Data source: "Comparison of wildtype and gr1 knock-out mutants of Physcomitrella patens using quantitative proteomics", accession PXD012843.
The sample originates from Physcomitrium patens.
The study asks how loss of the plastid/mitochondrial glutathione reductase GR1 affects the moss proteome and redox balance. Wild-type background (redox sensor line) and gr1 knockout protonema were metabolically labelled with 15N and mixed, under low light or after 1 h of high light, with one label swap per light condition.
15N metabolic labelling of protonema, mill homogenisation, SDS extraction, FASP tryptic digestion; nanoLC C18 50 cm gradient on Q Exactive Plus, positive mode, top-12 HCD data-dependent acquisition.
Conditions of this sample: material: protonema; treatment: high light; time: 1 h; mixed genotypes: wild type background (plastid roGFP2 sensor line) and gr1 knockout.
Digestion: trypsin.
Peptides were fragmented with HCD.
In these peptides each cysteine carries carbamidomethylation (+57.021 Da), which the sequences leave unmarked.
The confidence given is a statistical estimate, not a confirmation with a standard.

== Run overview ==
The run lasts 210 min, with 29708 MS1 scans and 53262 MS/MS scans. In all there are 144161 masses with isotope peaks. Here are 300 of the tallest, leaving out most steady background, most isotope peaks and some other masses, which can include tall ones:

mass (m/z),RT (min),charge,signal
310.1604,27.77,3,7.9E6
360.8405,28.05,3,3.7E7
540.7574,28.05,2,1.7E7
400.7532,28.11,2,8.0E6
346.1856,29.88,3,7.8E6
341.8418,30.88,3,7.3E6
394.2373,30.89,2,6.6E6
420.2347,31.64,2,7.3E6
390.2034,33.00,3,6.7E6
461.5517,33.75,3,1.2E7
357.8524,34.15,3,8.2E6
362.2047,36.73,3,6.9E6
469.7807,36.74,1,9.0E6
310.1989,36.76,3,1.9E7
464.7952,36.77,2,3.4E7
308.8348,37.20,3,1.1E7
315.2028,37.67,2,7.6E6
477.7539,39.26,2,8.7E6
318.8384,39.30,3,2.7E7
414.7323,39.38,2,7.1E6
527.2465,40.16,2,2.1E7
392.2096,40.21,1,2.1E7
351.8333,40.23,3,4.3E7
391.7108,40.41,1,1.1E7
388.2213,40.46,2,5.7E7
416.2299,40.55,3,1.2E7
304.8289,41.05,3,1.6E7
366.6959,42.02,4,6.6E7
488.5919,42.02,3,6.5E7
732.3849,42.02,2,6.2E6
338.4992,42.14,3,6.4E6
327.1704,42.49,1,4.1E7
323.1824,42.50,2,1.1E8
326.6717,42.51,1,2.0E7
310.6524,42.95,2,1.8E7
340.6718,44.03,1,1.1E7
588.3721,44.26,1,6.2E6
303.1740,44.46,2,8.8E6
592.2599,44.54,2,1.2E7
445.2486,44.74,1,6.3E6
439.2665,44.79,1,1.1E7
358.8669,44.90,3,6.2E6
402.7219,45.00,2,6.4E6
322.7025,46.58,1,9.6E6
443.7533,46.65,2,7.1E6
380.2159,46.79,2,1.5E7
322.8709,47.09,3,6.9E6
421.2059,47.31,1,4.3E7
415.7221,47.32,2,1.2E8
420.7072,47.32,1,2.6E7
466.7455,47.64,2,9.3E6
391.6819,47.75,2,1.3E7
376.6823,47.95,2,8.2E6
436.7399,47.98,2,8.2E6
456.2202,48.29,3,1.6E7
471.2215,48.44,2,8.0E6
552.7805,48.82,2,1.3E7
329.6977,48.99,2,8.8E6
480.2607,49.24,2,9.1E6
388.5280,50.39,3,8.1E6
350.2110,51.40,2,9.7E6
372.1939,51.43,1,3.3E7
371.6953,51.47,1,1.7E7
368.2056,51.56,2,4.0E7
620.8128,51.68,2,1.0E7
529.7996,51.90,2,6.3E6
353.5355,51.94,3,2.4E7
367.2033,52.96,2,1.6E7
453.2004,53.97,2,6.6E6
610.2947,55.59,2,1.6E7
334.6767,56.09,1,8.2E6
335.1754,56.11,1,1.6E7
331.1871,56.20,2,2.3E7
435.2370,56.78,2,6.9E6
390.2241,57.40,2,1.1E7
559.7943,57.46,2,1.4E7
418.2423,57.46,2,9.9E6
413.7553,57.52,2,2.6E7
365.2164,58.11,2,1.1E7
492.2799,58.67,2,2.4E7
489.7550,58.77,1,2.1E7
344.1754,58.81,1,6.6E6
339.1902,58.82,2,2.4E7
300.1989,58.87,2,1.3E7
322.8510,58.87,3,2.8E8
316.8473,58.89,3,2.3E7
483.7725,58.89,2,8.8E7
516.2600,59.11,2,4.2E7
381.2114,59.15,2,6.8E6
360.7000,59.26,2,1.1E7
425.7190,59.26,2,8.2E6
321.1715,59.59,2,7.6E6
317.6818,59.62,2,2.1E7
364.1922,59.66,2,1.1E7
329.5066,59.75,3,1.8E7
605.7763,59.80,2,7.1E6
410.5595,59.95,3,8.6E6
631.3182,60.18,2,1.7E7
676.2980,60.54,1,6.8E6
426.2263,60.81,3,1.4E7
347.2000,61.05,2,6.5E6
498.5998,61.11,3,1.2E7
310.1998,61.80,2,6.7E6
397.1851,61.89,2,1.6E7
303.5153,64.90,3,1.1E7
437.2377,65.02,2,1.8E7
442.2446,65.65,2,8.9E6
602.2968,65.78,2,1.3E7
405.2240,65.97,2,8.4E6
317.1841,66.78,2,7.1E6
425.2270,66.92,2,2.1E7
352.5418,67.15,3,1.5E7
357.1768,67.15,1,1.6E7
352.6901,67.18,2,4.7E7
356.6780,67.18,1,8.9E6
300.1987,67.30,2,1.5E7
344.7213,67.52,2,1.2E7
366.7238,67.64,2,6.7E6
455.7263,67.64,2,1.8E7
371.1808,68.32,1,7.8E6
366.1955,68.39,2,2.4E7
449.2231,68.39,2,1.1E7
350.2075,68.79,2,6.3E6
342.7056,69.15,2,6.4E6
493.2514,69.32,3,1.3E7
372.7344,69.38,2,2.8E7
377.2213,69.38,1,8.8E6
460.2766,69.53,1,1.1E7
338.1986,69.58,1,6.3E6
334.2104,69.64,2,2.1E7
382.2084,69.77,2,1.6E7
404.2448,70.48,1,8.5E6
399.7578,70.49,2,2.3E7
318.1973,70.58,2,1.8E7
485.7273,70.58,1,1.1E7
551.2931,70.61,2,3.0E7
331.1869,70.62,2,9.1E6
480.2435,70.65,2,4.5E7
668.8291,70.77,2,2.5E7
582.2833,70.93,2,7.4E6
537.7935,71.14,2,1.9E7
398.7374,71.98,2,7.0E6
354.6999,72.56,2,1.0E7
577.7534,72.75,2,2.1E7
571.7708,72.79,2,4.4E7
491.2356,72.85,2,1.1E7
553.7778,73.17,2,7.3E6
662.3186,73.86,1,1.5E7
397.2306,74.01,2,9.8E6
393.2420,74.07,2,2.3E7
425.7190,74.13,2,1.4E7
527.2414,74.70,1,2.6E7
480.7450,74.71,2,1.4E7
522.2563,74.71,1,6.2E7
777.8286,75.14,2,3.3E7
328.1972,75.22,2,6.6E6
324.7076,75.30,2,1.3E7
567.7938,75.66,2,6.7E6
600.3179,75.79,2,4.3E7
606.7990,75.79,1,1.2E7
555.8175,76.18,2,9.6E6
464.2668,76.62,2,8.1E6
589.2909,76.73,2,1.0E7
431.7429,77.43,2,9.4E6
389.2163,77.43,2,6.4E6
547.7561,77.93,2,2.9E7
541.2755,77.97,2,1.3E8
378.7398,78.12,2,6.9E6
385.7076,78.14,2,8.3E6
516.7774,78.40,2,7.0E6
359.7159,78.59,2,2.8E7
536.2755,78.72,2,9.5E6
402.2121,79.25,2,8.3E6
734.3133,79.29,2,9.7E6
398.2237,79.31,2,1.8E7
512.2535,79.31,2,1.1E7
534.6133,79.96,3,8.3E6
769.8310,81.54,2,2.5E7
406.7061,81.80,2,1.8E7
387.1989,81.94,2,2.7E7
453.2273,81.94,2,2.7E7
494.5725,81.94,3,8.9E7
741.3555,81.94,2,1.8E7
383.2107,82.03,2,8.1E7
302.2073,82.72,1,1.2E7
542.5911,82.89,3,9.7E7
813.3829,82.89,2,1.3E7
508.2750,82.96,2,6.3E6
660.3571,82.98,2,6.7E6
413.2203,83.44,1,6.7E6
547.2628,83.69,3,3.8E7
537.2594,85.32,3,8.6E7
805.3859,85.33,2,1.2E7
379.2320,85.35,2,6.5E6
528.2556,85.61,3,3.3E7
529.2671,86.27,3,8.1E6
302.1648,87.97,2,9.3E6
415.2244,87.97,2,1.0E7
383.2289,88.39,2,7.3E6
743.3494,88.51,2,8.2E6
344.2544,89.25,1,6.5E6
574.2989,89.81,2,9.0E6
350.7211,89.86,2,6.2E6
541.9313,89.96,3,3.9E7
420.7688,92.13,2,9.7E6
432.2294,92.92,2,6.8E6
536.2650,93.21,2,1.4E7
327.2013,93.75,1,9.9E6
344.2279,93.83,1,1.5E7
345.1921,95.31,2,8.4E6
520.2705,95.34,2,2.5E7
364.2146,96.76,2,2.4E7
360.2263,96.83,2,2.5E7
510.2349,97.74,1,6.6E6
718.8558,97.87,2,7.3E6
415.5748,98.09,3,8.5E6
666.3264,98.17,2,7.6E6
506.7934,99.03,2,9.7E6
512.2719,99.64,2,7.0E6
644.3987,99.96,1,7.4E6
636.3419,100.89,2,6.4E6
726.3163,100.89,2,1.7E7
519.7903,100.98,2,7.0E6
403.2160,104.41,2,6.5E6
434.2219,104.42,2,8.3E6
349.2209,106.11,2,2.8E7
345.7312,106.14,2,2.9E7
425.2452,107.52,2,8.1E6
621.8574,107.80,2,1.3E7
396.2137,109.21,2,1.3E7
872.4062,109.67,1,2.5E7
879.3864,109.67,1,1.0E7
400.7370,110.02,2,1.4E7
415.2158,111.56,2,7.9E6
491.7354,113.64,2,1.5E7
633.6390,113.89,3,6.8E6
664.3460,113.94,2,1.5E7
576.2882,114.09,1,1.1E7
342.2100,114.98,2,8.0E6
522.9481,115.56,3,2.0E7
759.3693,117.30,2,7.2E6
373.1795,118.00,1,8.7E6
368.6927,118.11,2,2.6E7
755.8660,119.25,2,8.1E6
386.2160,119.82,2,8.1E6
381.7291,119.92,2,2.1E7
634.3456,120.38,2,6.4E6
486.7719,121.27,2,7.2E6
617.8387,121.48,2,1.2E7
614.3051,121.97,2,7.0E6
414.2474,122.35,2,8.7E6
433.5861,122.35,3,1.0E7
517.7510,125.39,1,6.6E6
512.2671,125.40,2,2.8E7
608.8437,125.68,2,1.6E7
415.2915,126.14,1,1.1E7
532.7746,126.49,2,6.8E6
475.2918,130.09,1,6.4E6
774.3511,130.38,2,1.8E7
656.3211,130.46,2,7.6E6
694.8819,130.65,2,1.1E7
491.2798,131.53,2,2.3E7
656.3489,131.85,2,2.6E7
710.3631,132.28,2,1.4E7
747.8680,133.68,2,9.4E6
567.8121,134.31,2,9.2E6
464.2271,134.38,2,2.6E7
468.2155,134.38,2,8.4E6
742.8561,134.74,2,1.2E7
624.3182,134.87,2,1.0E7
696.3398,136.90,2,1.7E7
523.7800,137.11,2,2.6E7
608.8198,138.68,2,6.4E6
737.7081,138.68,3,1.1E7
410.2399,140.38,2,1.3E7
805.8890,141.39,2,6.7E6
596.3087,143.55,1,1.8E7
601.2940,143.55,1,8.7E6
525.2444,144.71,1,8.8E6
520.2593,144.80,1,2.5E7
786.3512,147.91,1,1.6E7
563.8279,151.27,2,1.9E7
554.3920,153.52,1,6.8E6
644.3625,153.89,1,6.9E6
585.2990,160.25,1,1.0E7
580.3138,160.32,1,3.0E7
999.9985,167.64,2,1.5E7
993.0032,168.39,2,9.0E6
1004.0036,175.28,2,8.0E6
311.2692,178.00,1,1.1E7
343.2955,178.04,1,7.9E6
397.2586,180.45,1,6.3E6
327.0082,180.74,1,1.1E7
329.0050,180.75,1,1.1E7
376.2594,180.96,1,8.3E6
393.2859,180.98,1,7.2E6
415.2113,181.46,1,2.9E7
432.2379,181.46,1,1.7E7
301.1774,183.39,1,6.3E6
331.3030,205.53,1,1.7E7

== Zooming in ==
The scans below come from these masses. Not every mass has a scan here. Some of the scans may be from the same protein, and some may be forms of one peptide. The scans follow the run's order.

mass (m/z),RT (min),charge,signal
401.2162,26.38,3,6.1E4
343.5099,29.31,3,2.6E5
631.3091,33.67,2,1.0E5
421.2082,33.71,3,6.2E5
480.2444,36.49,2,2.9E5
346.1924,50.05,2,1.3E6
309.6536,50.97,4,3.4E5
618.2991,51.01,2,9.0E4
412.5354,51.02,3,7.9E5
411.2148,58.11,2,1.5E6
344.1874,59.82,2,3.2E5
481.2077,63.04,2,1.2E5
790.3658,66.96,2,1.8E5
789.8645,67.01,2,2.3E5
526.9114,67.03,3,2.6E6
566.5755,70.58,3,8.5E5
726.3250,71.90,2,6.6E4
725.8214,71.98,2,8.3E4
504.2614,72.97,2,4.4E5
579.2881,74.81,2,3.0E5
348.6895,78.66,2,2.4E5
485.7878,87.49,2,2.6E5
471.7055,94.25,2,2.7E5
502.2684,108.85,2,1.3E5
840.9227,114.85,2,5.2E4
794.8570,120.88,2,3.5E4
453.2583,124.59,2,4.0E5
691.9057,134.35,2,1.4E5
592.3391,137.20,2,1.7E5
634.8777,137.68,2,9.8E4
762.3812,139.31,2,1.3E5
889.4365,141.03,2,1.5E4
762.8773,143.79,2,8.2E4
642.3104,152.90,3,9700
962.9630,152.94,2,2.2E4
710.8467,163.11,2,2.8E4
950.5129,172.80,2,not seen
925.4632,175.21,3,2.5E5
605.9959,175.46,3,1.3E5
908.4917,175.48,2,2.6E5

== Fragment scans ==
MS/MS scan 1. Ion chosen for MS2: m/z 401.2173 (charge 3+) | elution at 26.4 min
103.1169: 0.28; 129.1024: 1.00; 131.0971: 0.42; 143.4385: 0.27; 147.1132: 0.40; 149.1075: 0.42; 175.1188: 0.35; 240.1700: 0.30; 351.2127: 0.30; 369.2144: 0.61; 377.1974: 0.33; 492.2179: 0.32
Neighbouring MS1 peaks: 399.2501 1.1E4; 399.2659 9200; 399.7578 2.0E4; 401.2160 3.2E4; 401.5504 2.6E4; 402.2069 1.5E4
Peptide candidates:
* KKPVADADAMR (strong, 90%)
Protein: J domain-containing protein (LOC112275849, A0A2K1L2K1)
Fragment ions:
129.1024  b2^2
175.1188  y1
240.1700  b2-NH3
377.1974  y3
492.2179  y4

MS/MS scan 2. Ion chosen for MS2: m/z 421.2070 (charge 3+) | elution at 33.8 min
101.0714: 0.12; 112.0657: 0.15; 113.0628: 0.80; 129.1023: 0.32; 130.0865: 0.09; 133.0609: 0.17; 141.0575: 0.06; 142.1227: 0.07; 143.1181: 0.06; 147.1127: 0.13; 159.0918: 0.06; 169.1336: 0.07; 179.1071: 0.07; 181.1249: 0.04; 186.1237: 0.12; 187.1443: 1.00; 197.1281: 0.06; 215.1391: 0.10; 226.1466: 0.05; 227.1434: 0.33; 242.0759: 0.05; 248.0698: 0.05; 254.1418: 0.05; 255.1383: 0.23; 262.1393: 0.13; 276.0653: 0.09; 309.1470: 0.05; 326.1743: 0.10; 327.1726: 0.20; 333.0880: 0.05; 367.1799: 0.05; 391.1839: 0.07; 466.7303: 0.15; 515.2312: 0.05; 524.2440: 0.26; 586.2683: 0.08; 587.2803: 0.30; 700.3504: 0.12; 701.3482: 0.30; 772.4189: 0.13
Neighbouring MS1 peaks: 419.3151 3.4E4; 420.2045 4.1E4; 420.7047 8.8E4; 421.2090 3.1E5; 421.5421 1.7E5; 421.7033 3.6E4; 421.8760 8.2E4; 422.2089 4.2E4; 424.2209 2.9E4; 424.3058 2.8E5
Peptide candidates:
* TIDCGKPVEDK (very strong, 99%)
Protein: Large ribosomal subunit protein eL22 (LOC112288714, A0A2K1JSX2)
Fragment ions:
129.1023  y1-H2O
130.0865  y1-NH3
147.1127  y1
187.1443  a2
197.1281  b2-H2O
215.1391  b2
262.1393  y2
333.0880  internal DCG
391.1839  y3
466.7303  y8^2
515.2312  y9-H2O^2
524.2440  y9^2
772.4189  y7

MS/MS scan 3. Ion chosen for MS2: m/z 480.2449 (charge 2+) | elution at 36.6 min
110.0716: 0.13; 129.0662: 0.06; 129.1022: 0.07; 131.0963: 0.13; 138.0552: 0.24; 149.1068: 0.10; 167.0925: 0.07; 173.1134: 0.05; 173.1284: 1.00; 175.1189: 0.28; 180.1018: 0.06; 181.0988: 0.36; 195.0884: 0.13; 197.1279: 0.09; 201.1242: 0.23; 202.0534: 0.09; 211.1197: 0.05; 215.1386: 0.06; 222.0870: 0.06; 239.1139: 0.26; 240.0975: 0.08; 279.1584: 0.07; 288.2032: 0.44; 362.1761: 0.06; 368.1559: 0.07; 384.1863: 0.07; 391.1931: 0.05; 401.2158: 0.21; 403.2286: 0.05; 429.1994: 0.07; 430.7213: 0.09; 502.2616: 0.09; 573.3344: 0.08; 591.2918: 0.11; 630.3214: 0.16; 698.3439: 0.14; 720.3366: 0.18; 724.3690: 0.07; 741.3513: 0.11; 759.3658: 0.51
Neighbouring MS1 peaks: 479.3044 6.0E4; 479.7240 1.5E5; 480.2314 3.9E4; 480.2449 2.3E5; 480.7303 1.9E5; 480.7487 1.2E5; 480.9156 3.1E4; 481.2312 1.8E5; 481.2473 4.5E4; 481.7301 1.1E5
Peptide candidates:
* SIEQTPER (very strong, 99%)
Protein: Uncharacterized protein (LOC112273282, A0A2K1IUH4)
Fragment ions:
173.1284  a2
175.1189  y1
201.1242  b2
384.1863  y3-NH3
401.2158  y3
502.2616  y4
630.3214  y5
741.3513  y6-H2O
759.3658  y6

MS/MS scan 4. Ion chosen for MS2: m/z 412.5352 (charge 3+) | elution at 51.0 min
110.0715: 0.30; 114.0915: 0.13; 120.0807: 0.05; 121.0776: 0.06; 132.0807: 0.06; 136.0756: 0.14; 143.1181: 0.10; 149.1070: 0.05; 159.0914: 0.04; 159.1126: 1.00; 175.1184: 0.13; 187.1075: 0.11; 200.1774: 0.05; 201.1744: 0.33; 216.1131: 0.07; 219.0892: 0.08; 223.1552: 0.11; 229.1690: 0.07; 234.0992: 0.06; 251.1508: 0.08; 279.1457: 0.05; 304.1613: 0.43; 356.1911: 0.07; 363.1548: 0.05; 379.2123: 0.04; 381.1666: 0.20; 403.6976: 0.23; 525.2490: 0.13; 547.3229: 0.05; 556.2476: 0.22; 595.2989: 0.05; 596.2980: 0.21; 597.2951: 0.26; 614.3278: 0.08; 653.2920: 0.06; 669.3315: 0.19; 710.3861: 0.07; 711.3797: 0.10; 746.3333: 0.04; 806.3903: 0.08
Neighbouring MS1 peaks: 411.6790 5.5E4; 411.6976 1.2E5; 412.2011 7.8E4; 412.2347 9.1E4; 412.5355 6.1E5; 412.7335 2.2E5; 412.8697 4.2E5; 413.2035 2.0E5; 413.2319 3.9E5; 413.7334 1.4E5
Peptide candidates:
* SVGWHIHDER (very strong, 99%)
Protein: Aminomethyltransferase (LOC112289169, A0A2K1JQF2)
Fragment ions:
110.0715  imm. H
159.0914  imm. W
159.1126  a2
175.1184  y1
187.1075  b2
223.1552  internal HI-CO
251.1508  internal HI
304.1613  y2
381.1666  internal GWH
403.6976  y6^2
525.2490  y8^2
556.2476  y4
669.3315  y5
806.3903  y6

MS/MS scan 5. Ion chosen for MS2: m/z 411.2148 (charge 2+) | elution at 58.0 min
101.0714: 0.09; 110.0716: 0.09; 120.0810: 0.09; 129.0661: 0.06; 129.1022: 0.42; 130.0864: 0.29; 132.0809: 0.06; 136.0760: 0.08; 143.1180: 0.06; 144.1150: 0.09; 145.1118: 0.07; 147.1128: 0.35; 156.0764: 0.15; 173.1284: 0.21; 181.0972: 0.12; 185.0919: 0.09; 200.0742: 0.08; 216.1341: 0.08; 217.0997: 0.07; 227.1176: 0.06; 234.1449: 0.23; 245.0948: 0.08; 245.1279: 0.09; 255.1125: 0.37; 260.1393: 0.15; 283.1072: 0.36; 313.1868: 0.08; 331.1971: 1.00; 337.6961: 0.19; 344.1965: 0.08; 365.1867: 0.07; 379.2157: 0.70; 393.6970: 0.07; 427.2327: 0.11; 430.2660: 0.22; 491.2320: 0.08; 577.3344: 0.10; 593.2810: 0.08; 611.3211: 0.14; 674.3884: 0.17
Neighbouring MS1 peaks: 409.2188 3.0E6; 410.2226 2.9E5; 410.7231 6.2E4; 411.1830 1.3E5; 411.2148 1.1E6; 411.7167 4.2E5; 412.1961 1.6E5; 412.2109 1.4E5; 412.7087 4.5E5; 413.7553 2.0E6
Peptide candidates:
* M(ox)PFVPSK (very strong, 99%)
Protein: Aminomethyltransferase (LOC112289169, A0A2K1JQF2)
Fragment ions:
120.0810  imm. F
129.1022  y1-H2O
130.0864  y1-NH3
147.1128  y1
181.0972  b2-CH4SO
185.0919  internal PS
216.1341  y2-H2O
217.0997  a2
234.1449  y2
245.0948  b2
245.1279  internal PF
313.1868  y3-H2O
331.1971  y3
337.6961  y6^2
344.1965  internal PFV
379.2157  precursor-CH4SO^2
427.2327  b4-CH4SO
430.2660  y4
491.2320  b4
577.3344  y5
611.3211  b6-CH4SO
674.3884  y6

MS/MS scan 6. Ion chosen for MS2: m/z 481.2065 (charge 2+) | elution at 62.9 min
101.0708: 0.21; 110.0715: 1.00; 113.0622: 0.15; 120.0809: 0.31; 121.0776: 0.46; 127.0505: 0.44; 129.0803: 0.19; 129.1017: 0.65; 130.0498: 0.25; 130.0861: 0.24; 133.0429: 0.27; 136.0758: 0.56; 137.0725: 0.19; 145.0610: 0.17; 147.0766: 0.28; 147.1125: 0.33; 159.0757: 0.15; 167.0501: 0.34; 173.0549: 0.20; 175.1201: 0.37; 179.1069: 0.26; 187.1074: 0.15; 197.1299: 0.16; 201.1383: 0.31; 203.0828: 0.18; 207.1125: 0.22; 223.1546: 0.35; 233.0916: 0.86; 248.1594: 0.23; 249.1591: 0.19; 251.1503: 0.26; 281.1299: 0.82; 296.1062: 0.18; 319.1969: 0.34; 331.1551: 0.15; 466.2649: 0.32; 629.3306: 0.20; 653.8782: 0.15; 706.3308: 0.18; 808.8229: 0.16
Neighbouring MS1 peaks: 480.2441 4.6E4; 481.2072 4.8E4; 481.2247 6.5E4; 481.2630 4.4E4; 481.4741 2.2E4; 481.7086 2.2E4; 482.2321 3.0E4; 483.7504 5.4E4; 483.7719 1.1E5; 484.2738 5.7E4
Peptide candidates:
* GDCYFATK (very strong, 99%)
Protein: Uncharacterized protein (LOC112288762, A0A2K1JT83)
Fragment ions:
120.0809  imm. F
129.1017  y1-H2O
130.0861  y1-NH3
133.0429  imm. C(cam)
136.0758  imm. Y
145.0610  a2
147.1125  y1
173.0549  b2
248.1594  y2
319.1969  y3
466.2649  y4
629.3306  y5

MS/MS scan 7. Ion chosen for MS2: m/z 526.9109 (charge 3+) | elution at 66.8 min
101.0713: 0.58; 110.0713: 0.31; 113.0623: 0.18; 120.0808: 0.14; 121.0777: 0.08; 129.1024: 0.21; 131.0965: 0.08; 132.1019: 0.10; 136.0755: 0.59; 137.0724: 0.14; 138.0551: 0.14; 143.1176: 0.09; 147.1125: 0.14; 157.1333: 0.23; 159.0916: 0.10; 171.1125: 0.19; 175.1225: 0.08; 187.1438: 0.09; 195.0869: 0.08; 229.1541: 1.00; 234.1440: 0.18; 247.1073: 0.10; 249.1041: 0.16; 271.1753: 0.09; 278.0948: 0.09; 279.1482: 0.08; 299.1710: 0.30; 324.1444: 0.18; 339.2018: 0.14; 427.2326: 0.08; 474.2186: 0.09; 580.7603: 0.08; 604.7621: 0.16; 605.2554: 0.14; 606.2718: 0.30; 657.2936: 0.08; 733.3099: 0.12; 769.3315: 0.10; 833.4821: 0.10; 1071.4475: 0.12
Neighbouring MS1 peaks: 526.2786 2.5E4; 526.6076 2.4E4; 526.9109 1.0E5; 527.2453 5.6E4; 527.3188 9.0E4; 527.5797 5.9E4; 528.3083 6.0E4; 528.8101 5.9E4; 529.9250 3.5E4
Peptide candidates:
* LAWHGSGTYDQESK (very strong, 99%)
Protein: L-ascorbate peroxidase (LOC112273527, A0A7I4C0D3)
Fragment ions:
101.0713  imm. Q
110.0713  imm. H
129.1024  y1-H2O
136.0755  imm. Y
147.1125  y1
157.1333  a2
159.0916  imm. W
234.1440  y2
474.2186  y4-NH3
604.7621  y11^2
606.2718  y5
733.3099  y13^2
769.3315  y6
1071.4475  y10

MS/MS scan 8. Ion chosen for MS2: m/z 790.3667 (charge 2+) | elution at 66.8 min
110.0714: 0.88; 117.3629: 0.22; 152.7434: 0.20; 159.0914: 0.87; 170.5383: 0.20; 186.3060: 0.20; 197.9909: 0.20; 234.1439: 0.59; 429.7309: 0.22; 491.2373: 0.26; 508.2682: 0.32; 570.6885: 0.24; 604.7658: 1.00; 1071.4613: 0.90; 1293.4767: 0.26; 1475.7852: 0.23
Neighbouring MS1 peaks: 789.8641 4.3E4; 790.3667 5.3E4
Peptide candidates:
* LAWHGSGTYDQESK picked at isotope +1 (strong, 90%)
Protein: L-ascorbate peroxidase (LOC112273527, A0A7I4C0D3)
Fragment ions:
110.0714  imm. H
159.0914  imm. W
234.1439  y2
491.2373  y4
508.2682  b4
604.7658  y11^2
1071.4613  y10

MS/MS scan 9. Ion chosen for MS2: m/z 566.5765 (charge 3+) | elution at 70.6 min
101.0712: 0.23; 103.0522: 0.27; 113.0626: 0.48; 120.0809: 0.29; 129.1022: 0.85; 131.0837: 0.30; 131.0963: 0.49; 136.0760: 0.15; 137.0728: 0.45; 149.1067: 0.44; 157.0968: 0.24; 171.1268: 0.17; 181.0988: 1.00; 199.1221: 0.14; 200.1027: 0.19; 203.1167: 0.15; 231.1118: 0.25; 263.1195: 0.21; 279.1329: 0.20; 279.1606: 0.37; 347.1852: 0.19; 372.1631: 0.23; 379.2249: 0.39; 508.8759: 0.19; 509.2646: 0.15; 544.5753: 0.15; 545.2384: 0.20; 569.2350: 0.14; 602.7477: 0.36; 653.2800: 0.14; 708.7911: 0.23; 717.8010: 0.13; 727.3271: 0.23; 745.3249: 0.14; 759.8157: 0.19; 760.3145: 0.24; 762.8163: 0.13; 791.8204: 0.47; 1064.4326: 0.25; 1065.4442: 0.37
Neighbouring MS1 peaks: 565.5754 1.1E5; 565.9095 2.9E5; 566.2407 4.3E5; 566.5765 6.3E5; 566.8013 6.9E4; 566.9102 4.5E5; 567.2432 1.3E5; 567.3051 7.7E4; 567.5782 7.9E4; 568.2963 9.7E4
Peptide candidates:
* GVQFEGDGYTHCEAK (weak, 60%)
Protein: Uncharacterized protein (LOC112288762, A0A2K1JT83), if the peptide is right
Fragment ions:
101.0712  imm. Q
120.0809  imm. F
129.1022  a2
136.0760  imm. Y
157.0968  b2
569.2350  y10^2
727.3271  y6-H2O
745.3249  y6
762.8163  y13-NH3^2

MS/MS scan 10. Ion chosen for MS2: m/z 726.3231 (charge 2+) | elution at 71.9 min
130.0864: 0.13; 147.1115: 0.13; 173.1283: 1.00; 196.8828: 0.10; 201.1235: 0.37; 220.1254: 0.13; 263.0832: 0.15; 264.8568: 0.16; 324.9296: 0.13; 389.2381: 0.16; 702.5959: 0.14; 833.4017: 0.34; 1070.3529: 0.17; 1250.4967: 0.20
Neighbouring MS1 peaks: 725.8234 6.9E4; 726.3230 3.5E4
Peptide candidates:
* SIECQDEAEIEK picked at isotope +1 (moderate, 70%)
Protein: Uncharacterized protein (LOC112295357, A0A2K1IZW7), if the peptide is right
Fragment ions:
130.0864  y1-NH3
147.1115  y1
173.1283  a2
201.1235  b2
389.2381  y3
833.4017  y7
1250.4967  y10

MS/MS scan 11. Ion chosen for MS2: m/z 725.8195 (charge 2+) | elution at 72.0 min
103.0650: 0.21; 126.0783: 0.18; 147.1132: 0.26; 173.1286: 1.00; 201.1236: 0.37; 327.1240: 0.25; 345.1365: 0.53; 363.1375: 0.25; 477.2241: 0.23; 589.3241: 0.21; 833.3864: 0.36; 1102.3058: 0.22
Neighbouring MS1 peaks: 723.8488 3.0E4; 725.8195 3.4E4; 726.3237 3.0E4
Peptide candidates:
* SIECQDEAEIEK (strong, 85%)
Protein: Uncharacterized protein (LOC112295357, A0A2K1IZW7)
Fragment ions:
147.1132  y1
173.1286  a2
201.1236  b2
589.3241  y5
833.3864  y7

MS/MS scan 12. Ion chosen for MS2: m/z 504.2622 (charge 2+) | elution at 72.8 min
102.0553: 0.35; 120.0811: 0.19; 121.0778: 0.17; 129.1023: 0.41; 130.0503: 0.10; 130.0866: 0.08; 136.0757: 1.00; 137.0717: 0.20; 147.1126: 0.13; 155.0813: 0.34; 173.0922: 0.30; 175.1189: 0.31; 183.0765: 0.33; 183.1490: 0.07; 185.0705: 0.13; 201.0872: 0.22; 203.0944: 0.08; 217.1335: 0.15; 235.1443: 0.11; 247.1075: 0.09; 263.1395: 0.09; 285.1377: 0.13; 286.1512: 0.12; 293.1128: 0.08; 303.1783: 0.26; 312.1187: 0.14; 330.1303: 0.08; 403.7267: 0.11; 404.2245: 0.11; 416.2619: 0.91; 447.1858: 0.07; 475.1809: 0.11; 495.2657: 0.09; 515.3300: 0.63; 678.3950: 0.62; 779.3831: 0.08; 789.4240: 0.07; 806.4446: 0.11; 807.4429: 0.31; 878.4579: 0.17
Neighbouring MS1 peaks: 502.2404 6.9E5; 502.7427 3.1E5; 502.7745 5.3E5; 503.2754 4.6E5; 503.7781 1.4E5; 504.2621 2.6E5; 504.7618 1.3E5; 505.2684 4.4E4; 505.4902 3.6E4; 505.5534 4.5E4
Peptide candidates:
* EAEYVLQR (very strong, 99%)
Protein: Uncharacterized protein (LOC112273282, A0A2K1IUH4)
Fragment ions:
102.0553  a1
136.0757  imm. Y
173.0922  a2
175.1189  y1
183.0765  b2-H2O
201.0872  b2
235.1443  internal YV-CO
263.1395  internal YV
286.1512  y2-NH3
293.1128  internal EY
303.1783  y2
312.1187  b3-H2O
330.1303  b3
404.2245  y6^2
416.2619  y3
475.1809  b4-H2O
515.3300  y4
678.3950  y5
789.4240  y6-H2O
807.4429  y6

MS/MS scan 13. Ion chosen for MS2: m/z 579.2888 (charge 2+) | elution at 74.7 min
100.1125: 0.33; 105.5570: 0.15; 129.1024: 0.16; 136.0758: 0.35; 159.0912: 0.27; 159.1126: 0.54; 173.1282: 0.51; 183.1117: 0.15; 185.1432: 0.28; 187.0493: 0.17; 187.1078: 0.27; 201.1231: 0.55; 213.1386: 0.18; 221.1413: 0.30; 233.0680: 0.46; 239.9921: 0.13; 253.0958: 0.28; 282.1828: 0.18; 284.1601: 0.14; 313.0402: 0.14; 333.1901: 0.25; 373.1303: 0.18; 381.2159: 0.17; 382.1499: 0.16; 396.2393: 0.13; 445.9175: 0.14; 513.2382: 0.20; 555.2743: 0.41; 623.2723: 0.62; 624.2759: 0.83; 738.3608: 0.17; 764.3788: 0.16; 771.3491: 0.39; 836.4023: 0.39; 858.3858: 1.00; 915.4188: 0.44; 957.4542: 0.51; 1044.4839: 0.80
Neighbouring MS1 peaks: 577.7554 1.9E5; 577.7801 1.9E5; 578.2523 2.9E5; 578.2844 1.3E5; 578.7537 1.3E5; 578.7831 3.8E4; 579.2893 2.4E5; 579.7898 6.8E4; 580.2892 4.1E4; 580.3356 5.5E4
Peptide candidates:
* ISVSSESSFSK (very strong, 99%)
Protein: a variant or close relative of Large ribosomal subunit protein eL22 (LOC112288714, A0A2K1JSX2)
Fragment ions:
129.1024  y1-H2O
173.1282  a2
183.1117  b2-H2O
201.1231  b2
282.1828  b3-H2O
381.2159  y3
555.2743  y5
771.3491  y7
858.3858  y8
957.4542  y9
1044.4839  y10

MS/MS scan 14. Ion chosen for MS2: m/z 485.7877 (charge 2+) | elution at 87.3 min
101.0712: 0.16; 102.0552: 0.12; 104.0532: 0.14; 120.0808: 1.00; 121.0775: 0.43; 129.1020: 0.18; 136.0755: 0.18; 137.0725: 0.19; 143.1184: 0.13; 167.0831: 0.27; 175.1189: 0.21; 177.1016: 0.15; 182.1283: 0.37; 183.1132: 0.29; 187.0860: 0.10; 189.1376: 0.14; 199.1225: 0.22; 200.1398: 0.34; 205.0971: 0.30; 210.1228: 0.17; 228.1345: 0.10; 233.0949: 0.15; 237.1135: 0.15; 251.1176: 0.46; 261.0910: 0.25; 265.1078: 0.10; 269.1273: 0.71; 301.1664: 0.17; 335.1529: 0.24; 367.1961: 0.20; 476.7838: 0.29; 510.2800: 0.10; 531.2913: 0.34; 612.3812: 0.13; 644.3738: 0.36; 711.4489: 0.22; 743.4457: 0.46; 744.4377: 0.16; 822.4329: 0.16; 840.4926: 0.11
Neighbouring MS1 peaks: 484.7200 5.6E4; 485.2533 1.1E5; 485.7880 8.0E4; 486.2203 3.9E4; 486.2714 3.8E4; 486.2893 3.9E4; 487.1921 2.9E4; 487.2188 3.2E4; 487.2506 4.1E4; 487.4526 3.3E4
Peptide candidates:
* QVVIENLR (very strong, 98%)
Protein: Uncharacterized protein (LOC112288762, A0A2K1JT83)
Fragment ions:
101.0712  a1
102.0552  imm. E
175.1189  y1
200.1398  a2
210.1228  b2-H2O
228.1345  b2
476.7838  precursor-H2O^2
531.2913  y4
644.3738  y5
743.4457  y6

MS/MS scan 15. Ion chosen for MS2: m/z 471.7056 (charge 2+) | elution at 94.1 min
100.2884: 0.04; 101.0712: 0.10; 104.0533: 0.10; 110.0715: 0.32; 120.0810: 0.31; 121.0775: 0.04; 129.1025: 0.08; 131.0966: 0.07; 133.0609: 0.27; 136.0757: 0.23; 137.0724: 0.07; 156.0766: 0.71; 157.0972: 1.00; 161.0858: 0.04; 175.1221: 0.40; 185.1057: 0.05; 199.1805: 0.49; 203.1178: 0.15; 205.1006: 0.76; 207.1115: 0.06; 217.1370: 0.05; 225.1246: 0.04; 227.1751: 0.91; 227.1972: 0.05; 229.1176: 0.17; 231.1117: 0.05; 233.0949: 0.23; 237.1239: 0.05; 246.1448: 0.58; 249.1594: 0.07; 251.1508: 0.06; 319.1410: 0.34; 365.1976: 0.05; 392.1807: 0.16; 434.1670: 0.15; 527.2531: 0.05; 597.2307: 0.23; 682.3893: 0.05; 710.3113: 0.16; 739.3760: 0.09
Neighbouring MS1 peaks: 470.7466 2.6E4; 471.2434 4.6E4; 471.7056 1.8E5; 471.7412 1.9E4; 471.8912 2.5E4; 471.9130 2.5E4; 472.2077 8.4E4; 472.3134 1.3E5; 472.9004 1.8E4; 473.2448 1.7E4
Peptide candidates:
* TMLYDYH (very strong, 99%)
Protein: Aminomethyltransferase (LOC112289169, A0A2K1JQF2)
Fragment ions:
104.0533  imm. M
110.0715  imm. H
136.0757  imm. Y
156.0766  y1
205.1006  a2
233.0949  b2
319.1410  y2
392.1807  internal LYD
434.1670  y3
597.2307  y4
710.3113  y5

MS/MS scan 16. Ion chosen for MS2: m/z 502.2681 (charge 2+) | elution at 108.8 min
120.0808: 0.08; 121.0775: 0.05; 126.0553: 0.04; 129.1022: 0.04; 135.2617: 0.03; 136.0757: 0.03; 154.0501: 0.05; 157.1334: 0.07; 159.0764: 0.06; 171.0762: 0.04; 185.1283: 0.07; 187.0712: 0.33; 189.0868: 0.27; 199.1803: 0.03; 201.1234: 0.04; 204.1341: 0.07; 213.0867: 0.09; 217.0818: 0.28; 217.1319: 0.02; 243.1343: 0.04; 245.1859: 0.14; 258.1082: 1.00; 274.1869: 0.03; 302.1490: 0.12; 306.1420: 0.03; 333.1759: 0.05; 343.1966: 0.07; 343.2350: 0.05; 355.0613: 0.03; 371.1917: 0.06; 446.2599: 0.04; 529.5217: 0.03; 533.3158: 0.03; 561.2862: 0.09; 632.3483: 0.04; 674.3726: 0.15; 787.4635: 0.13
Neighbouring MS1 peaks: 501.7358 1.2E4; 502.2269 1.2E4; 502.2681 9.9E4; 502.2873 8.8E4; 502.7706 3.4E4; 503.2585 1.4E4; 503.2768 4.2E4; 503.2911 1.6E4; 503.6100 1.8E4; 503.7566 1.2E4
Peptide candidates:
* SEILDLEGK (very strong, 99%)
Protein: Aminomethyltransferase (LOC112289169, A0A2K1JQF2)
Fragment ions:
129.1022  y1-H2O
189.0868  a2
204.1341  y2
217.0818  b2
333.1759  y3
446.2599  y4
561.2862  y5
674.3726  y6
787.4635  y7

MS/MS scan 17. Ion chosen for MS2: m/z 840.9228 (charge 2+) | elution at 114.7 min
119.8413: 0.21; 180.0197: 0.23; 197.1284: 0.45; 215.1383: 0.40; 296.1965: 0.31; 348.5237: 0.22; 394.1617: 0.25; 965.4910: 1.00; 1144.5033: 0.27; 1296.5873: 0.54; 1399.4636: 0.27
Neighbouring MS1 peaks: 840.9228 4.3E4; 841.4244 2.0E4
Peptide candidates:
* LTVASEDPNTTYELK (weak, 60%)
Protein: AP-2 complex subunit alpha (LOC112294654, A0A2K1J2X9), if the peptide is right
Fragment ions:
197.1284  b2-H2O
215.1383  b2
296.1965  b3-H2O
394.1617  internal TYE
965.4910  y8
1296.5873  y11

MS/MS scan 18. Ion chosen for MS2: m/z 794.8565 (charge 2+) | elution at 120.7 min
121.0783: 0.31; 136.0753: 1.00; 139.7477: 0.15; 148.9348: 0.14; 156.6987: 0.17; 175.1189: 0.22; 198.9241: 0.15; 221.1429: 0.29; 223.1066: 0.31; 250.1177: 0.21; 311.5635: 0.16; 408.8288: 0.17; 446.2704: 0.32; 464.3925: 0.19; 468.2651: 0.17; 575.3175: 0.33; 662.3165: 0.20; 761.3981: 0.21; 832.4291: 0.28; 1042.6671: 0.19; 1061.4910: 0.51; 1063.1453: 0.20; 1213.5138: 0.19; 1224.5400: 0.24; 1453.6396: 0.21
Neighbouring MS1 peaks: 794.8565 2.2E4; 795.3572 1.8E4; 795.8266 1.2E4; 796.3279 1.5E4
Peptide candidates:
* YSNYNDAWETGIR (very strong, 99%)
Protein: starch synthase (LOC112274762, A0A7I4FFL8)
Fragment ions:
136.0753  imm. Y
175.1189  y1
223.1066  a2
446.2704  y4
575.3175  y5
761.3981  y6
832.4291  y7
1061.4910  y9
1224.5400  y10

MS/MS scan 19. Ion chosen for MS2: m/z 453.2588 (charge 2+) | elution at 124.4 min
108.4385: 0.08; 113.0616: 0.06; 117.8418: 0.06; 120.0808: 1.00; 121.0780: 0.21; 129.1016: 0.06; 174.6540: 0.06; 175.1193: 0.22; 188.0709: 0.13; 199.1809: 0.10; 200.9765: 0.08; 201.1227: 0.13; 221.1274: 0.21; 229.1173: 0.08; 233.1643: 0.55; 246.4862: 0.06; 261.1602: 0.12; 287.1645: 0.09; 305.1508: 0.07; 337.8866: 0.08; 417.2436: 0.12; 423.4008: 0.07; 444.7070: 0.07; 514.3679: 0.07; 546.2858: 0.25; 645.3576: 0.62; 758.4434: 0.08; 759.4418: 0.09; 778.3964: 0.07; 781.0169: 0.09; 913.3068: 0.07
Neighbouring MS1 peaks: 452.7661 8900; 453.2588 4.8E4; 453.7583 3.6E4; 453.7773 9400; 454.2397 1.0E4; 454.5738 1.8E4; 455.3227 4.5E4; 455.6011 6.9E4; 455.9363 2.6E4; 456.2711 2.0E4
Peptide candidates:
* FLVELER (strong, 90%)
* IFVELER (very weak, 5%)
More than one peptide fits the precursor and some of the fragments.
Protein: Uncharacterized protein (LOC112273282, A0A2K1IUH4)
Fragment ions for the first candidate:
120.0808  imm. F
175.1193  y1
201.1227  internal VE-CO
229.1173  internal VE
233.1643  a2
261.1602  b2
417.2436  y3
546.2858  y4
645.3576  y5
758.4434  y6

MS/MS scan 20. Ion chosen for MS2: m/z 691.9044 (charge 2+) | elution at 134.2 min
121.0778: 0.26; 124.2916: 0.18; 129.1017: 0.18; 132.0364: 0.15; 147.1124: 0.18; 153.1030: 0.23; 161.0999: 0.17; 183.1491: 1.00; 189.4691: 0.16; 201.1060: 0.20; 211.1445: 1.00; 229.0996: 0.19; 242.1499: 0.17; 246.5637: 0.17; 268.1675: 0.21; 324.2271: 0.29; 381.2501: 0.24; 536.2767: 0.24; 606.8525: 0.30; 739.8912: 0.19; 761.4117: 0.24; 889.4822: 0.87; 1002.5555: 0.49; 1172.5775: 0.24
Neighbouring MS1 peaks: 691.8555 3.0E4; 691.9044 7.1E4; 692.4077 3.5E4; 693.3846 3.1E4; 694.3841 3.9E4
Peptide candidates:
* GIPIIGAGAGTGISAK (strong, 90%)
Protein: Uncharacterized protein (LOC112273282, A0A2K1IUH4)
Fragment ions:
129.1017  y1-H2O
147.1124  y1
153.1030  b2-H2O
242.1499  internal IGA
268.1675  b3
324.2271  internal IPI
381.2501  b4
606.8525  y14^2
761.4117  y9
889.4822  y11
1002.5555  y12

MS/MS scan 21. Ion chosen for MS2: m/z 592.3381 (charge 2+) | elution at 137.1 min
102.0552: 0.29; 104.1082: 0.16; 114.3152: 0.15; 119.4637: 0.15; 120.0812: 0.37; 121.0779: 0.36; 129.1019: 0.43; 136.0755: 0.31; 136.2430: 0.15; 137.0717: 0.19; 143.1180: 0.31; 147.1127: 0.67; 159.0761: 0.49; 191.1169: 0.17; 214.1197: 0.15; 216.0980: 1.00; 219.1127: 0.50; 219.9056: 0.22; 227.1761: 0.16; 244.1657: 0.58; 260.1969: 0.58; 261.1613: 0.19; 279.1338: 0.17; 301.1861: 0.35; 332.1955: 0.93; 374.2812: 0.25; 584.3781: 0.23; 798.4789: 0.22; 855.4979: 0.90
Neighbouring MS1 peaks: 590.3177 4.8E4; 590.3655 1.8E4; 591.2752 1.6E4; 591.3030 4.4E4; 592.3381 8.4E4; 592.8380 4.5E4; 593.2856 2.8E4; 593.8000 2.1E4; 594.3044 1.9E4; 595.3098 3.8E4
Peptide candidates:
* TGGLGDVVGALPK (very strong, 99%)
Protein: starch synthase (LOC112274762, A0A7I4FFL8)
Fragment ions:
129.1019  y1-H2O
147.1127  y1
159.0761  b2
216.0980  b3
244.1657  y2
584.3781  y6
798.4789  y8
855.4979  y9

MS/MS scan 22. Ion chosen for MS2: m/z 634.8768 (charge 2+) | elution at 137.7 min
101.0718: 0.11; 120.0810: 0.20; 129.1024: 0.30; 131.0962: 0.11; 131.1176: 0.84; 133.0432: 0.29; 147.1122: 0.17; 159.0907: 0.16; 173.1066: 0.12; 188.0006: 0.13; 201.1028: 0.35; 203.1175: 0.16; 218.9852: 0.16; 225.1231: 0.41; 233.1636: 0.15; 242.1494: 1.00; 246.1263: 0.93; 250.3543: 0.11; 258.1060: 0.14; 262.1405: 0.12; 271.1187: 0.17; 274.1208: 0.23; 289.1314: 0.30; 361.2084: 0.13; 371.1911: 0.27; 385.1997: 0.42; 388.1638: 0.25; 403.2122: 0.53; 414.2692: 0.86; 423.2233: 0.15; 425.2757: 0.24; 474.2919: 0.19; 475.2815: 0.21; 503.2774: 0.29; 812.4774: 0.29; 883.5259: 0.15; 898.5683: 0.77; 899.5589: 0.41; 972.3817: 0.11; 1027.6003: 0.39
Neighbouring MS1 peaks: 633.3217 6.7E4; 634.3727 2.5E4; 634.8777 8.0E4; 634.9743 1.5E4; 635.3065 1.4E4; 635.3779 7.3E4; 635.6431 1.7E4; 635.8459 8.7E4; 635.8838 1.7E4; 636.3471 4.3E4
Peptide candidates:
* LQEPTLIIVDK (very strong, 99%)
Protein: Uncharacterized protein (LOC112295357, A0A2K1IZW7)
Fragment ions:
101.0718  imm. Q
129.1024  y1-H2O
147.1122  y1
225.1231  b2-NH3
242.1494  b2
262.1405  y2
361.2084  y3
371.1911  b3
425.2757  internal PTLI
474.2919  y4
898.5683  y8
1027.6003  y9

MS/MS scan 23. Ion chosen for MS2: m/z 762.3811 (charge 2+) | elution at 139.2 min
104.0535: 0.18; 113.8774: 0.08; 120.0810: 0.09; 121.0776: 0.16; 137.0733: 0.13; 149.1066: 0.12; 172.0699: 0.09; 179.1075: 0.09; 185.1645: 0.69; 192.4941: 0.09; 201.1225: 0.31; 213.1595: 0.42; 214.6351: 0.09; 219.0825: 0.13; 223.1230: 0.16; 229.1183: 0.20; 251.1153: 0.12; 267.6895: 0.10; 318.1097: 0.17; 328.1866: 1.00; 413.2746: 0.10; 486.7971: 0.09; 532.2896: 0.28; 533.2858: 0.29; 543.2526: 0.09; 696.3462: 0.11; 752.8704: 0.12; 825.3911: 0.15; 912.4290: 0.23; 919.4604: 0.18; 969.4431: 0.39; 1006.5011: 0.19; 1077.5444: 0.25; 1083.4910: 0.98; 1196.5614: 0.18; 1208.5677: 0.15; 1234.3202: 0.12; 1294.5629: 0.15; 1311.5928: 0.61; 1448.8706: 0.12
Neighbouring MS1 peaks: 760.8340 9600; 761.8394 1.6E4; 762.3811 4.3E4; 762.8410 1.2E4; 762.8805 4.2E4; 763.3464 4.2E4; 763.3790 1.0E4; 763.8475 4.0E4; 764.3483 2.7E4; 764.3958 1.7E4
Peptide candidates:
* VIDINGSECFLTR (very strong, 99%)
Protein: a variant or close relative of Aminomethyltransferase (LOC112289169, A0A2K1JQF2)
Fragment ions:
120.0810  imm. F
172.0699  internal NG
185.1645  a2
201.1225  internal ID-CO
213.1595  b2
229.1183  internal ID
328.1866  b3
696.3462  y5
825.3911  y6
912.4290  y7
969.4431  y8
1083.4910  y9
1196.5614  y10
1294.5629  y11-NH3
1311.5928  y11
Likely interfering peptide: DAMMASGVASEVMAR (2+, m/z 763.35): b3 318.1097, y9 919.4604, y10 1006.5011, y12 1208.5677

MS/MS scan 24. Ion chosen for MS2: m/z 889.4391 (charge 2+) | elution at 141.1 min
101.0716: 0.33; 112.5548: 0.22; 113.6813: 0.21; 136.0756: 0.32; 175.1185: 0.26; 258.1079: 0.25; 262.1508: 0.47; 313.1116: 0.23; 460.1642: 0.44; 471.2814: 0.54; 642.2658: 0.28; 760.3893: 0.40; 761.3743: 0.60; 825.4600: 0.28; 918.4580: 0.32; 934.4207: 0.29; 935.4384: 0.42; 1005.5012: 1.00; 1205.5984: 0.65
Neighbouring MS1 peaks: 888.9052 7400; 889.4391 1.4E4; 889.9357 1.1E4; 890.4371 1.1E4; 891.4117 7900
Peptide candidates:
* DSQELSISSAGNVLDSR (strong, 90%)
Protein: Uncharacterized protein (LOC112295357, A0A2K1IZW7)
Fragment ions:
101.0716  imm. Q
175.1185  y1
258.1079  internal QE
262.1508  y2
313.1116  b3-H2O
460.1642  b4
642.2658  b6-H2O
760.3893  y7
918.4580  y9
1005.5012  y10
1205.5984  y12

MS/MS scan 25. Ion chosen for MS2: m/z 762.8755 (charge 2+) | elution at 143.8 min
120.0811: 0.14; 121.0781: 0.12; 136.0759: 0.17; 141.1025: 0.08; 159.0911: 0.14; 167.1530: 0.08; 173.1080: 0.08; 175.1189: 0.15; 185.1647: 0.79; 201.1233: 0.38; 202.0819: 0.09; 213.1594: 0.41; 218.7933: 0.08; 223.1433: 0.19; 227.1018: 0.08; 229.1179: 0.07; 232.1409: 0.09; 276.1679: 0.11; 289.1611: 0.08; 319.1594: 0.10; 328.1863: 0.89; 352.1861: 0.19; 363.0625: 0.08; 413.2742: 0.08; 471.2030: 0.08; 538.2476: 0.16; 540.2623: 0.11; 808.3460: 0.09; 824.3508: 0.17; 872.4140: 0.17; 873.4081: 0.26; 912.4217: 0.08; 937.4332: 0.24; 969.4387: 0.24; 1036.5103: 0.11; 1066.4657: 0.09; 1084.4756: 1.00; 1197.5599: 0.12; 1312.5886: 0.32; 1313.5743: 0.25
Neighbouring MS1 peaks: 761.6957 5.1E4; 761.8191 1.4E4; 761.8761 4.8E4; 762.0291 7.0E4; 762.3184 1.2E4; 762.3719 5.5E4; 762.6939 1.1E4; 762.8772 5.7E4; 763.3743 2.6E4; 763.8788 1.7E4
Compared with scan 23, this peptide measures about 0.99 Da heavier. Recurring here: scan 23's b2, b3, y7 and y8. Moved by the same mass: scan 23's y9 to 1084.4756, y10 to 1197.5599, y11 to 1312.5886.
Peptide candidates:
* VIDIN(deam)GSECFLTR (very strong, 99%)
Protein: a variant or close relative of Aminomethyltransferase (LOC112289169, A0A2K1JQF2)
Fragment ions:
120.0811  imm. F
175.1189  y1
185.1647  a2
201.1233  internal ID-CO
213.1594  b2
229.1179  internal ID
276.1679  y2
328.1863  b3
912.4217  y7
969.4387  y8
1066.4657  y9-H2O
1084.4756  y9
1197.5599  y10
1312.5886  y11

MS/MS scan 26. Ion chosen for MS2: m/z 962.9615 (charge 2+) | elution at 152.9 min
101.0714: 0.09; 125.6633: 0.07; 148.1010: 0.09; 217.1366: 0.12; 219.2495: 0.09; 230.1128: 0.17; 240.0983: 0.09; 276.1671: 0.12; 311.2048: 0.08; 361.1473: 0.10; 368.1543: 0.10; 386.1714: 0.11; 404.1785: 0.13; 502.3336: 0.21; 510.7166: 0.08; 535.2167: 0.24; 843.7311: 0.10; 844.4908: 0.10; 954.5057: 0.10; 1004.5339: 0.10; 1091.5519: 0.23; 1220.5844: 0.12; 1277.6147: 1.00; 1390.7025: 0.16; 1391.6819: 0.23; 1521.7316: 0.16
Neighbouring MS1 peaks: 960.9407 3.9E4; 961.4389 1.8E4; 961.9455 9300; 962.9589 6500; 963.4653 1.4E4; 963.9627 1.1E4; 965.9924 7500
Peptide candidates:
* SSTQMIGESCINDLLTR (very strong, 99%)
Protein: ATP synthase protein MI25 (atp4, Q1XGD1)
Fragment ions:
101.0714  imm. Q
230.1128  internal TQ
276.1671  y2
386.1714  b4-H2O
404.1785  b4
502.3336  y4
535.2167  b5
844.4908  y7
1091.5519  y9
1220.5844  y10
1277.6147  y11
1390.7025  y12
1521.7316  y13

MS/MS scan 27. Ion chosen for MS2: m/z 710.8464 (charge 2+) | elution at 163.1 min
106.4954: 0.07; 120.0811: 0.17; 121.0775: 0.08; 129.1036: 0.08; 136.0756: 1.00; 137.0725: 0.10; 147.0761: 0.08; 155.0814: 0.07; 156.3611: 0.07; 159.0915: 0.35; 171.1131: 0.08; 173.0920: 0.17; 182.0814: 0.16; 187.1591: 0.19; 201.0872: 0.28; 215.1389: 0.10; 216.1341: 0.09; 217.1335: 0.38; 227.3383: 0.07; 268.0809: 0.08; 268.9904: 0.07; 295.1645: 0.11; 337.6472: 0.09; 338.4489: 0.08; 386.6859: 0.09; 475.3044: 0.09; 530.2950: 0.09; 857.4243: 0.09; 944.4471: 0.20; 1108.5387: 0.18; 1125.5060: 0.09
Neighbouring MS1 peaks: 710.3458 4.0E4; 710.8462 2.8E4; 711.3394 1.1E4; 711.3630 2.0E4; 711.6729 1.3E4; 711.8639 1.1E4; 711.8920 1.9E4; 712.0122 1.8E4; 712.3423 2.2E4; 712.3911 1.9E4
Peptide candidates:
* EAFAKFNSTELY picked at isotope +1 (weak, 60%)
Protein: J domain-containing protein (LOC112275849, A0A2K1L2K1), if the peptide is right
Fragment ions:
120.0811  imm. F
136.0756  imm. Y
173.0920  a2
182.0814  y1
201.0872  b2
295.1645  y2
1125.5060  b10

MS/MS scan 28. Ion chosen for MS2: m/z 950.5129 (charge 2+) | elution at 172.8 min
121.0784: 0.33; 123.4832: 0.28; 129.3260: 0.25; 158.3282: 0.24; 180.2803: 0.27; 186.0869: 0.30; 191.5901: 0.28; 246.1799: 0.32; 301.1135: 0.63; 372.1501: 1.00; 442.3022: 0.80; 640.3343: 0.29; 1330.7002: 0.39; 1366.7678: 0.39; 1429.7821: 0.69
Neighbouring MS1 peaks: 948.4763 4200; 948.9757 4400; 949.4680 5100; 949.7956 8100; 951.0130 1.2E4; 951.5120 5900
Peptide candidates:
* DANAVVLEM(ox)ASEVLPVVK (strong, 90%)
Protein: Uncharacterized protein (LOC112273282, A0A2K1IUH4)
Fragment ions:
186.0869  internal AN
246.1799  y2
301.1135  b3
372.1501  b4
442.3022  y4
1429.7821  y13

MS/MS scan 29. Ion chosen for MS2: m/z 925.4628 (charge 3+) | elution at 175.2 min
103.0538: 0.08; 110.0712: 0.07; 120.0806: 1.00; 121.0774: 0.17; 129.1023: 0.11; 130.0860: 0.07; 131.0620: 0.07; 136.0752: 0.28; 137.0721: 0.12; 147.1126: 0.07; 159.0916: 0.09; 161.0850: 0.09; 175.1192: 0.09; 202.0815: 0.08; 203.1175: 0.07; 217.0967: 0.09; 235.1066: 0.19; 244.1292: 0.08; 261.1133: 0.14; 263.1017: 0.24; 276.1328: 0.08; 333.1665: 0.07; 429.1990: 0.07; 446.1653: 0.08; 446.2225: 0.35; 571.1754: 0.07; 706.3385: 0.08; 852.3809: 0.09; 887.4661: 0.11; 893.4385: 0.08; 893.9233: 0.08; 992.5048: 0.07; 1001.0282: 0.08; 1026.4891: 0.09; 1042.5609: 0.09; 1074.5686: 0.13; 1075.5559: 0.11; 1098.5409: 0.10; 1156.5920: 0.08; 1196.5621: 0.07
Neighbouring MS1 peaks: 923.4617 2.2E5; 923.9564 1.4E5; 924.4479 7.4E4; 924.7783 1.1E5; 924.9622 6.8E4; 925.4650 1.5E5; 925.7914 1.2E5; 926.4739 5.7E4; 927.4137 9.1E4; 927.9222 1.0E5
Peptide candidates:
* FDNSYFQVLLEGEKDGLIM(ox)LPSDK (strong, 90%)
Protein: L-ascorbate peroxidase (LOC112273527, A0A7I4C0D3)
Fragment ions:
120.0806  imm. F
129.1023  y1-H2O
130.0860  y1-NH3
136.0752  imm. Y
147.1126  y1
202.0815  internal NS
235.1066  a2
244.1292  y2-H2O
263.1017  b2
276.1328  internal FQ
429.1990  y4-NH3
446.1653  b4-H2O
446.2225  y4
706.3385  y6
887.4661  y16^2
1001.0282  y18^2
1026.4891  b18-NH3^2
1042.5609  y19-CH4SO^2
1074.5686  y19^2

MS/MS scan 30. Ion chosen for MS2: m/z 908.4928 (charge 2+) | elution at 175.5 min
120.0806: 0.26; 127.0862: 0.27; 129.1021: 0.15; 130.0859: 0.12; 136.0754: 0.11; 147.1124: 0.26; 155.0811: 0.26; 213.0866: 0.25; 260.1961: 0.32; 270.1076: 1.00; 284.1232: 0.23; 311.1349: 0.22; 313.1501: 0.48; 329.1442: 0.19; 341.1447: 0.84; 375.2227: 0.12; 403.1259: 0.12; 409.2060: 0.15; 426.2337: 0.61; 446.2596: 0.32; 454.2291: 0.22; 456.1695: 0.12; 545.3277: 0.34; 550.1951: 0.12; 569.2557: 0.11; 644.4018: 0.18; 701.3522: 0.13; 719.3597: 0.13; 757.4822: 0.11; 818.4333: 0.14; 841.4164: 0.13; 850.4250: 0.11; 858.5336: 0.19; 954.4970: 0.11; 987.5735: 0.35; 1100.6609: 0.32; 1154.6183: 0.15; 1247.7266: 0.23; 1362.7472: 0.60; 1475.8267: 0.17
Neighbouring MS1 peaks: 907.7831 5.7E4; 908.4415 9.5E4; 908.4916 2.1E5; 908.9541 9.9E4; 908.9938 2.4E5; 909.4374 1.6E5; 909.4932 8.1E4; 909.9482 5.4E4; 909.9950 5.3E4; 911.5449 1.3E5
Peptide candidates:
* GPDAIDFLETLVVADIK (very strong, 99%)
Protein: Aminomethyltransferase (LOC112289169, A0A2K1JQF2)
Fragment ions:
120.0806  imm. F
127.0862  a2
129.1021  y1-H2O
130.0859  y1-NH3
147.1124  y1
155.0811  b2
213.0866  internal PD
260.1961  y2
270.1076  b3
284.1232  internal PDA
313.1501  a4
341.1447  b4
375.2227  y3
426.2337  a5
446.2596  y4
454.2291  b5
545.3277  y5
569.2557  b6
644.4018  y6
757.4822  y7
858.5336  y8
987.5735  y9
1100.6609  y10
1247.7266  y11
1362.7472  y12
1475.8267  y13

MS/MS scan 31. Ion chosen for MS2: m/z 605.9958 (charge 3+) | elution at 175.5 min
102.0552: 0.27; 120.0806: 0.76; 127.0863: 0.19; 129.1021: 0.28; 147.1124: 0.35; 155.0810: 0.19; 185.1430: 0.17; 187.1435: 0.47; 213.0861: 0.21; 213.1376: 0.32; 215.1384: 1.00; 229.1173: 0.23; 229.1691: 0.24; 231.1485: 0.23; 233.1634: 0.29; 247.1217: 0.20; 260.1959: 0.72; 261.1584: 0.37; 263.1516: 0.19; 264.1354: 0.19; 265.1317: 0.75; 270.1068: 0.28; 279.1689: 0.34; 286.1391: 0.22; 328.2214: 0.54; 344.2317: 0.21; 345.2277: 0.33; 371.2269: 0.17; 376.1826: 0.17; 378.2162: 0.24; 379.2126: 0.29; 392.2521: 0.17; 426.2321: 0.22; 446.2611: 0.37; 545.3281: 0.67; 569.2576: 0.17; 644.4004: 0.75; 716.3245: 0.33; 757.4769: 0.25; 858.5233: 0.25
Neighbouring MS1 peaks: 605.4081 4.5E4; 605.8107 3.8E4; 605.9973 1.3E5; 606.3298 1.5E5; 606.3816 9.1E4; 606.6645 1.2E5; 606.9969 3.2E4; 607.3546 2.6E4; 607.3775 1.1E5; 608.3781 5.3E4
Same neutral mass as scan 30, in a different charge state and at about the same time. Recurring here: scan 30's b6, y1, y2, y4, y5, y6, y7 and y8.
Peptide candidates:
* GPDAIDFLETLVVADIK (very strong, 99%)
Protein: Aminomethyltransferase (LOC112289169, A0A2K1JQF2)
Fragment ions:
102.0552  imm. E
120.0806  imm. F
127.0863  a2
129.1021  y1-H2O
147.1124  y1
155.0810  b2
260.1959  y2
270.1068  b3
286.1391  internal VAD
376.1826  internal IDF
446.2611  y4
545.3281  y5
569.2576  b6
644.4004  y6
716.3245  b7
757.4769  y7
858.5233  y8

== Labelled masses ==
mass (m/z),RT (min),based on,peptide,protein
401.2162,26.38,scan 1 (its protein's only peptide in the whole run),KKPVADADAMR,J domain-containing protein (A0A2K1L2K1) (rests on one peptide)
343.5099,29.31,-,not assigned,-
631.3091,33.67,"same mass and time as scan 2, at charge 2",TIDCGKPVEDK,Large ribosomal subunit protein eL22 (A0A2K1JSX2)
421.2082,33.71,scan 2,TIDCGKPVEDK,Large ribosomal subunit protein eL22 (A0A2K1JSX2)
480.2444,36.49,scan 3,SIEQTPER,Uncharacterized protein (A0A2K1IUH4)
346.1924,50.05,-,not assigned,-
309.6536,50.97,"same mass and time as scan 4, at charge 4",SVGWHIHDER,Aminomethyltransferase (A0A2K1JQF2)
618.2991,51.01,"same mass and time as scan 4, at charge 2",SVGWHIHDER,Aminomethyltransferase (A0A2K1JQF2)
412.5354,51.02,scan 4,SVGWHIHDER,Aminomethyltransferase (A0A2K1JQF2)
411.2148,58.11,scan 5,M(ox)PFVPSK,Aminomethyltransferase (A0A2K1JQF2)
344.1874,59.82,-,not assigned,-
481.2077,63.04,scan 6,GDCYFATK,Uncharacterized protein (A0A2K1JT83)
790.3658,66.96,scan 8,LAWHGSGTYDQESK picked at isotope +1,L-ascorbate peroxidase (A0A7I4C0D3)
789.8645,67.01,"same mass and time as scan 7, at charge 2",LAWHGSGTYDQESK,L-ascorbate peroxidase (A0A7I4C0D3)
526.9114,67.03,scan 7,LAWHGSGTYDQESK,L-ascorbate peroxidase (A0A7I4C0D3)
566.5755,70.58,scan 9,GVQFEGDGYTHCEAK (uncertain),"Uncharacterized protein (A0A2K1JT83), if the peptide is right"
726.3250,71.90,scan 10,SIECQDEAEIEK picked at isotope +1 (uncertain),"Uncharacterized protein (A0A2K1IZW7), if the peptide is right"
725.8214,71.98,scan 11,SIECQDEAEIEK,Uncharacterized protein (A0A2K1IZW7)
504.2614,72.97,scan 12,EAEYVLQR,Uncharacterized protein (A0A2K1IUH4)
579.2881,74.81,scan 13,ISVSSESSFSK,a variant or close relative of Large ribosomal subunit protein eL22 (A0A2K1JSX2)
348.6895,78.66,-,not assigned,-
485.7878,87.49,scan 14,QVVIENLR,Uncharacterized protein (A0A2K1JT83)
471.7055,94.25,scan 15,TMLYDYH,Aminomethyltransferase (A0A2K1JQF2)
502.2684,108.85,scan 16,SEILDLEGK,Aminomethyltransferase (A0A2K1JQF2)
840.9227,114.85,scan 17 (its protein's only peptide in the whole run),LTVASEDPNTTYELK (uncertain),"AP-2 complex subunit alpha (A0A2K1J2X9), if the peptide is right (rests on one peptide)"
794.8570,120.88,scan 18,YSNYNDAWETGIR,starch synthase (A0A7I4FFL8)
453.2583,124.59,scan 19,FLVELER,Uncharacterized protein (A0A2K1IUH4)
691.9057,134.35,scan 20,GIPIIGAGAGTGISAK,Uncharacterized protein (A0A2K1IUH4)
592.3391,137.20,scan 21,TGGLGDVVGALPK,starch synthase (A0A7I4FFL8)
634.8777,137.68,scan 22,LQEPTLIIVDK,Uncharacterized protein (A0A2K1IZW7)
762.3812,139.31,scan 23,VIDINGSECFLTR,a variant or close relative of Aminomethyltransferase (A0A2K1JQF2)
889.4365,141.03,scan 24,DSQELSISSAGNVLDSR,Uncharacterized protein (A0A2K1IZW7)
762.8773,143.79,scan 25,VIDIN(deam)GSECFLTR,a variant or close relative of Aminomethyltransferase (A0A2K1JQF2)
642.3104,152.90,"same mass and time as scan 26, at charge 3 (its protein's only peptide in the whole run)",SSTQMIGESCINDLLTR,atp4 (rests on one peptide)
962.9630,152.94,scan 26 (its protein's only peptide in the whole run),SSTQMIGESCINDLLTR,atp4 (rests on one peptide)
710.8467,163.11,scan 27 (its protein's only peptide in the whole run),EAFAKFNSTELY picked at isotope +1 (uncertain),"J domain-containing protein (A0A2K1L2K1), if the peptide is right (rests on one peptide)"
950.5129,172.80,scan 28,DANAVVLEM(ox)ASEVLPVVK,Uncharacterized protein (A0A2K1IUH4)
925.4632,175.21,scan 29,FDNSYFQVLLEGEKDGLIM(ox)LPSDK,L-ascorbate peroxidase (A0A7I4C0D3)
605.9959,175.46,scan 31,GPDAIDFLETLVVADIK,Aminomethyltransferase (A0A2K1JQF2)
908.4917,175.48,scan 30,GPDAIDFLETLVVADIK,Aminomethyltransferase (A0A2K1JQF2)

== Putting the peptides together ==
- Scans 2 and 13: 2 peptides of Large ribosomal subunit protein eL22 (LOC112288714, A0A2K1JSX2) or of its close relatives.
- Scans 3, 12, 19, 20 and 28: 5 peptides of Uncharacterized protein (LOC112273282, A0A2K1IUH4). These scans cover residues 393-400, 484-499, 533-550, 570-576 and 699-706 of its 742 residues.
- Scans 4, 5, 15, 16, 23, 25, 30 and 31: 6 peptides of Aminomethyltransferase (LOC112289169, A0A2K1JQF2) or of its close relatives.
- Scans 6 and 14: 2 peptides of Uncharacterized protein (LOC112288762, A0A2K1JT83). These scans cover residues 101-108 and 278-285 of its 627 residues. Scan 9 may belong here too.
- Scans 7, 8 and 29: 2 peptides of L-ascorbate peroxidase (LOC112273527, A0A7I4C0D3). These scans cover residues 42-55 and 189-212 of its 253 residues.
- Scans 11, 22 and 24: 3 peptides of Uncharacterized protein (LOC112295357, A0A2K1IZW7). These scans cover residues 248-259, 393-403 and 421-437 of its 460 residues. Scan 10 may belong here too.
- Scans 18 and 21: 2 peptides of starch synthase (LOC112274762, A0A7I4FFL8). These scans cover residues 245-257 and 273-285 of its 721 residues.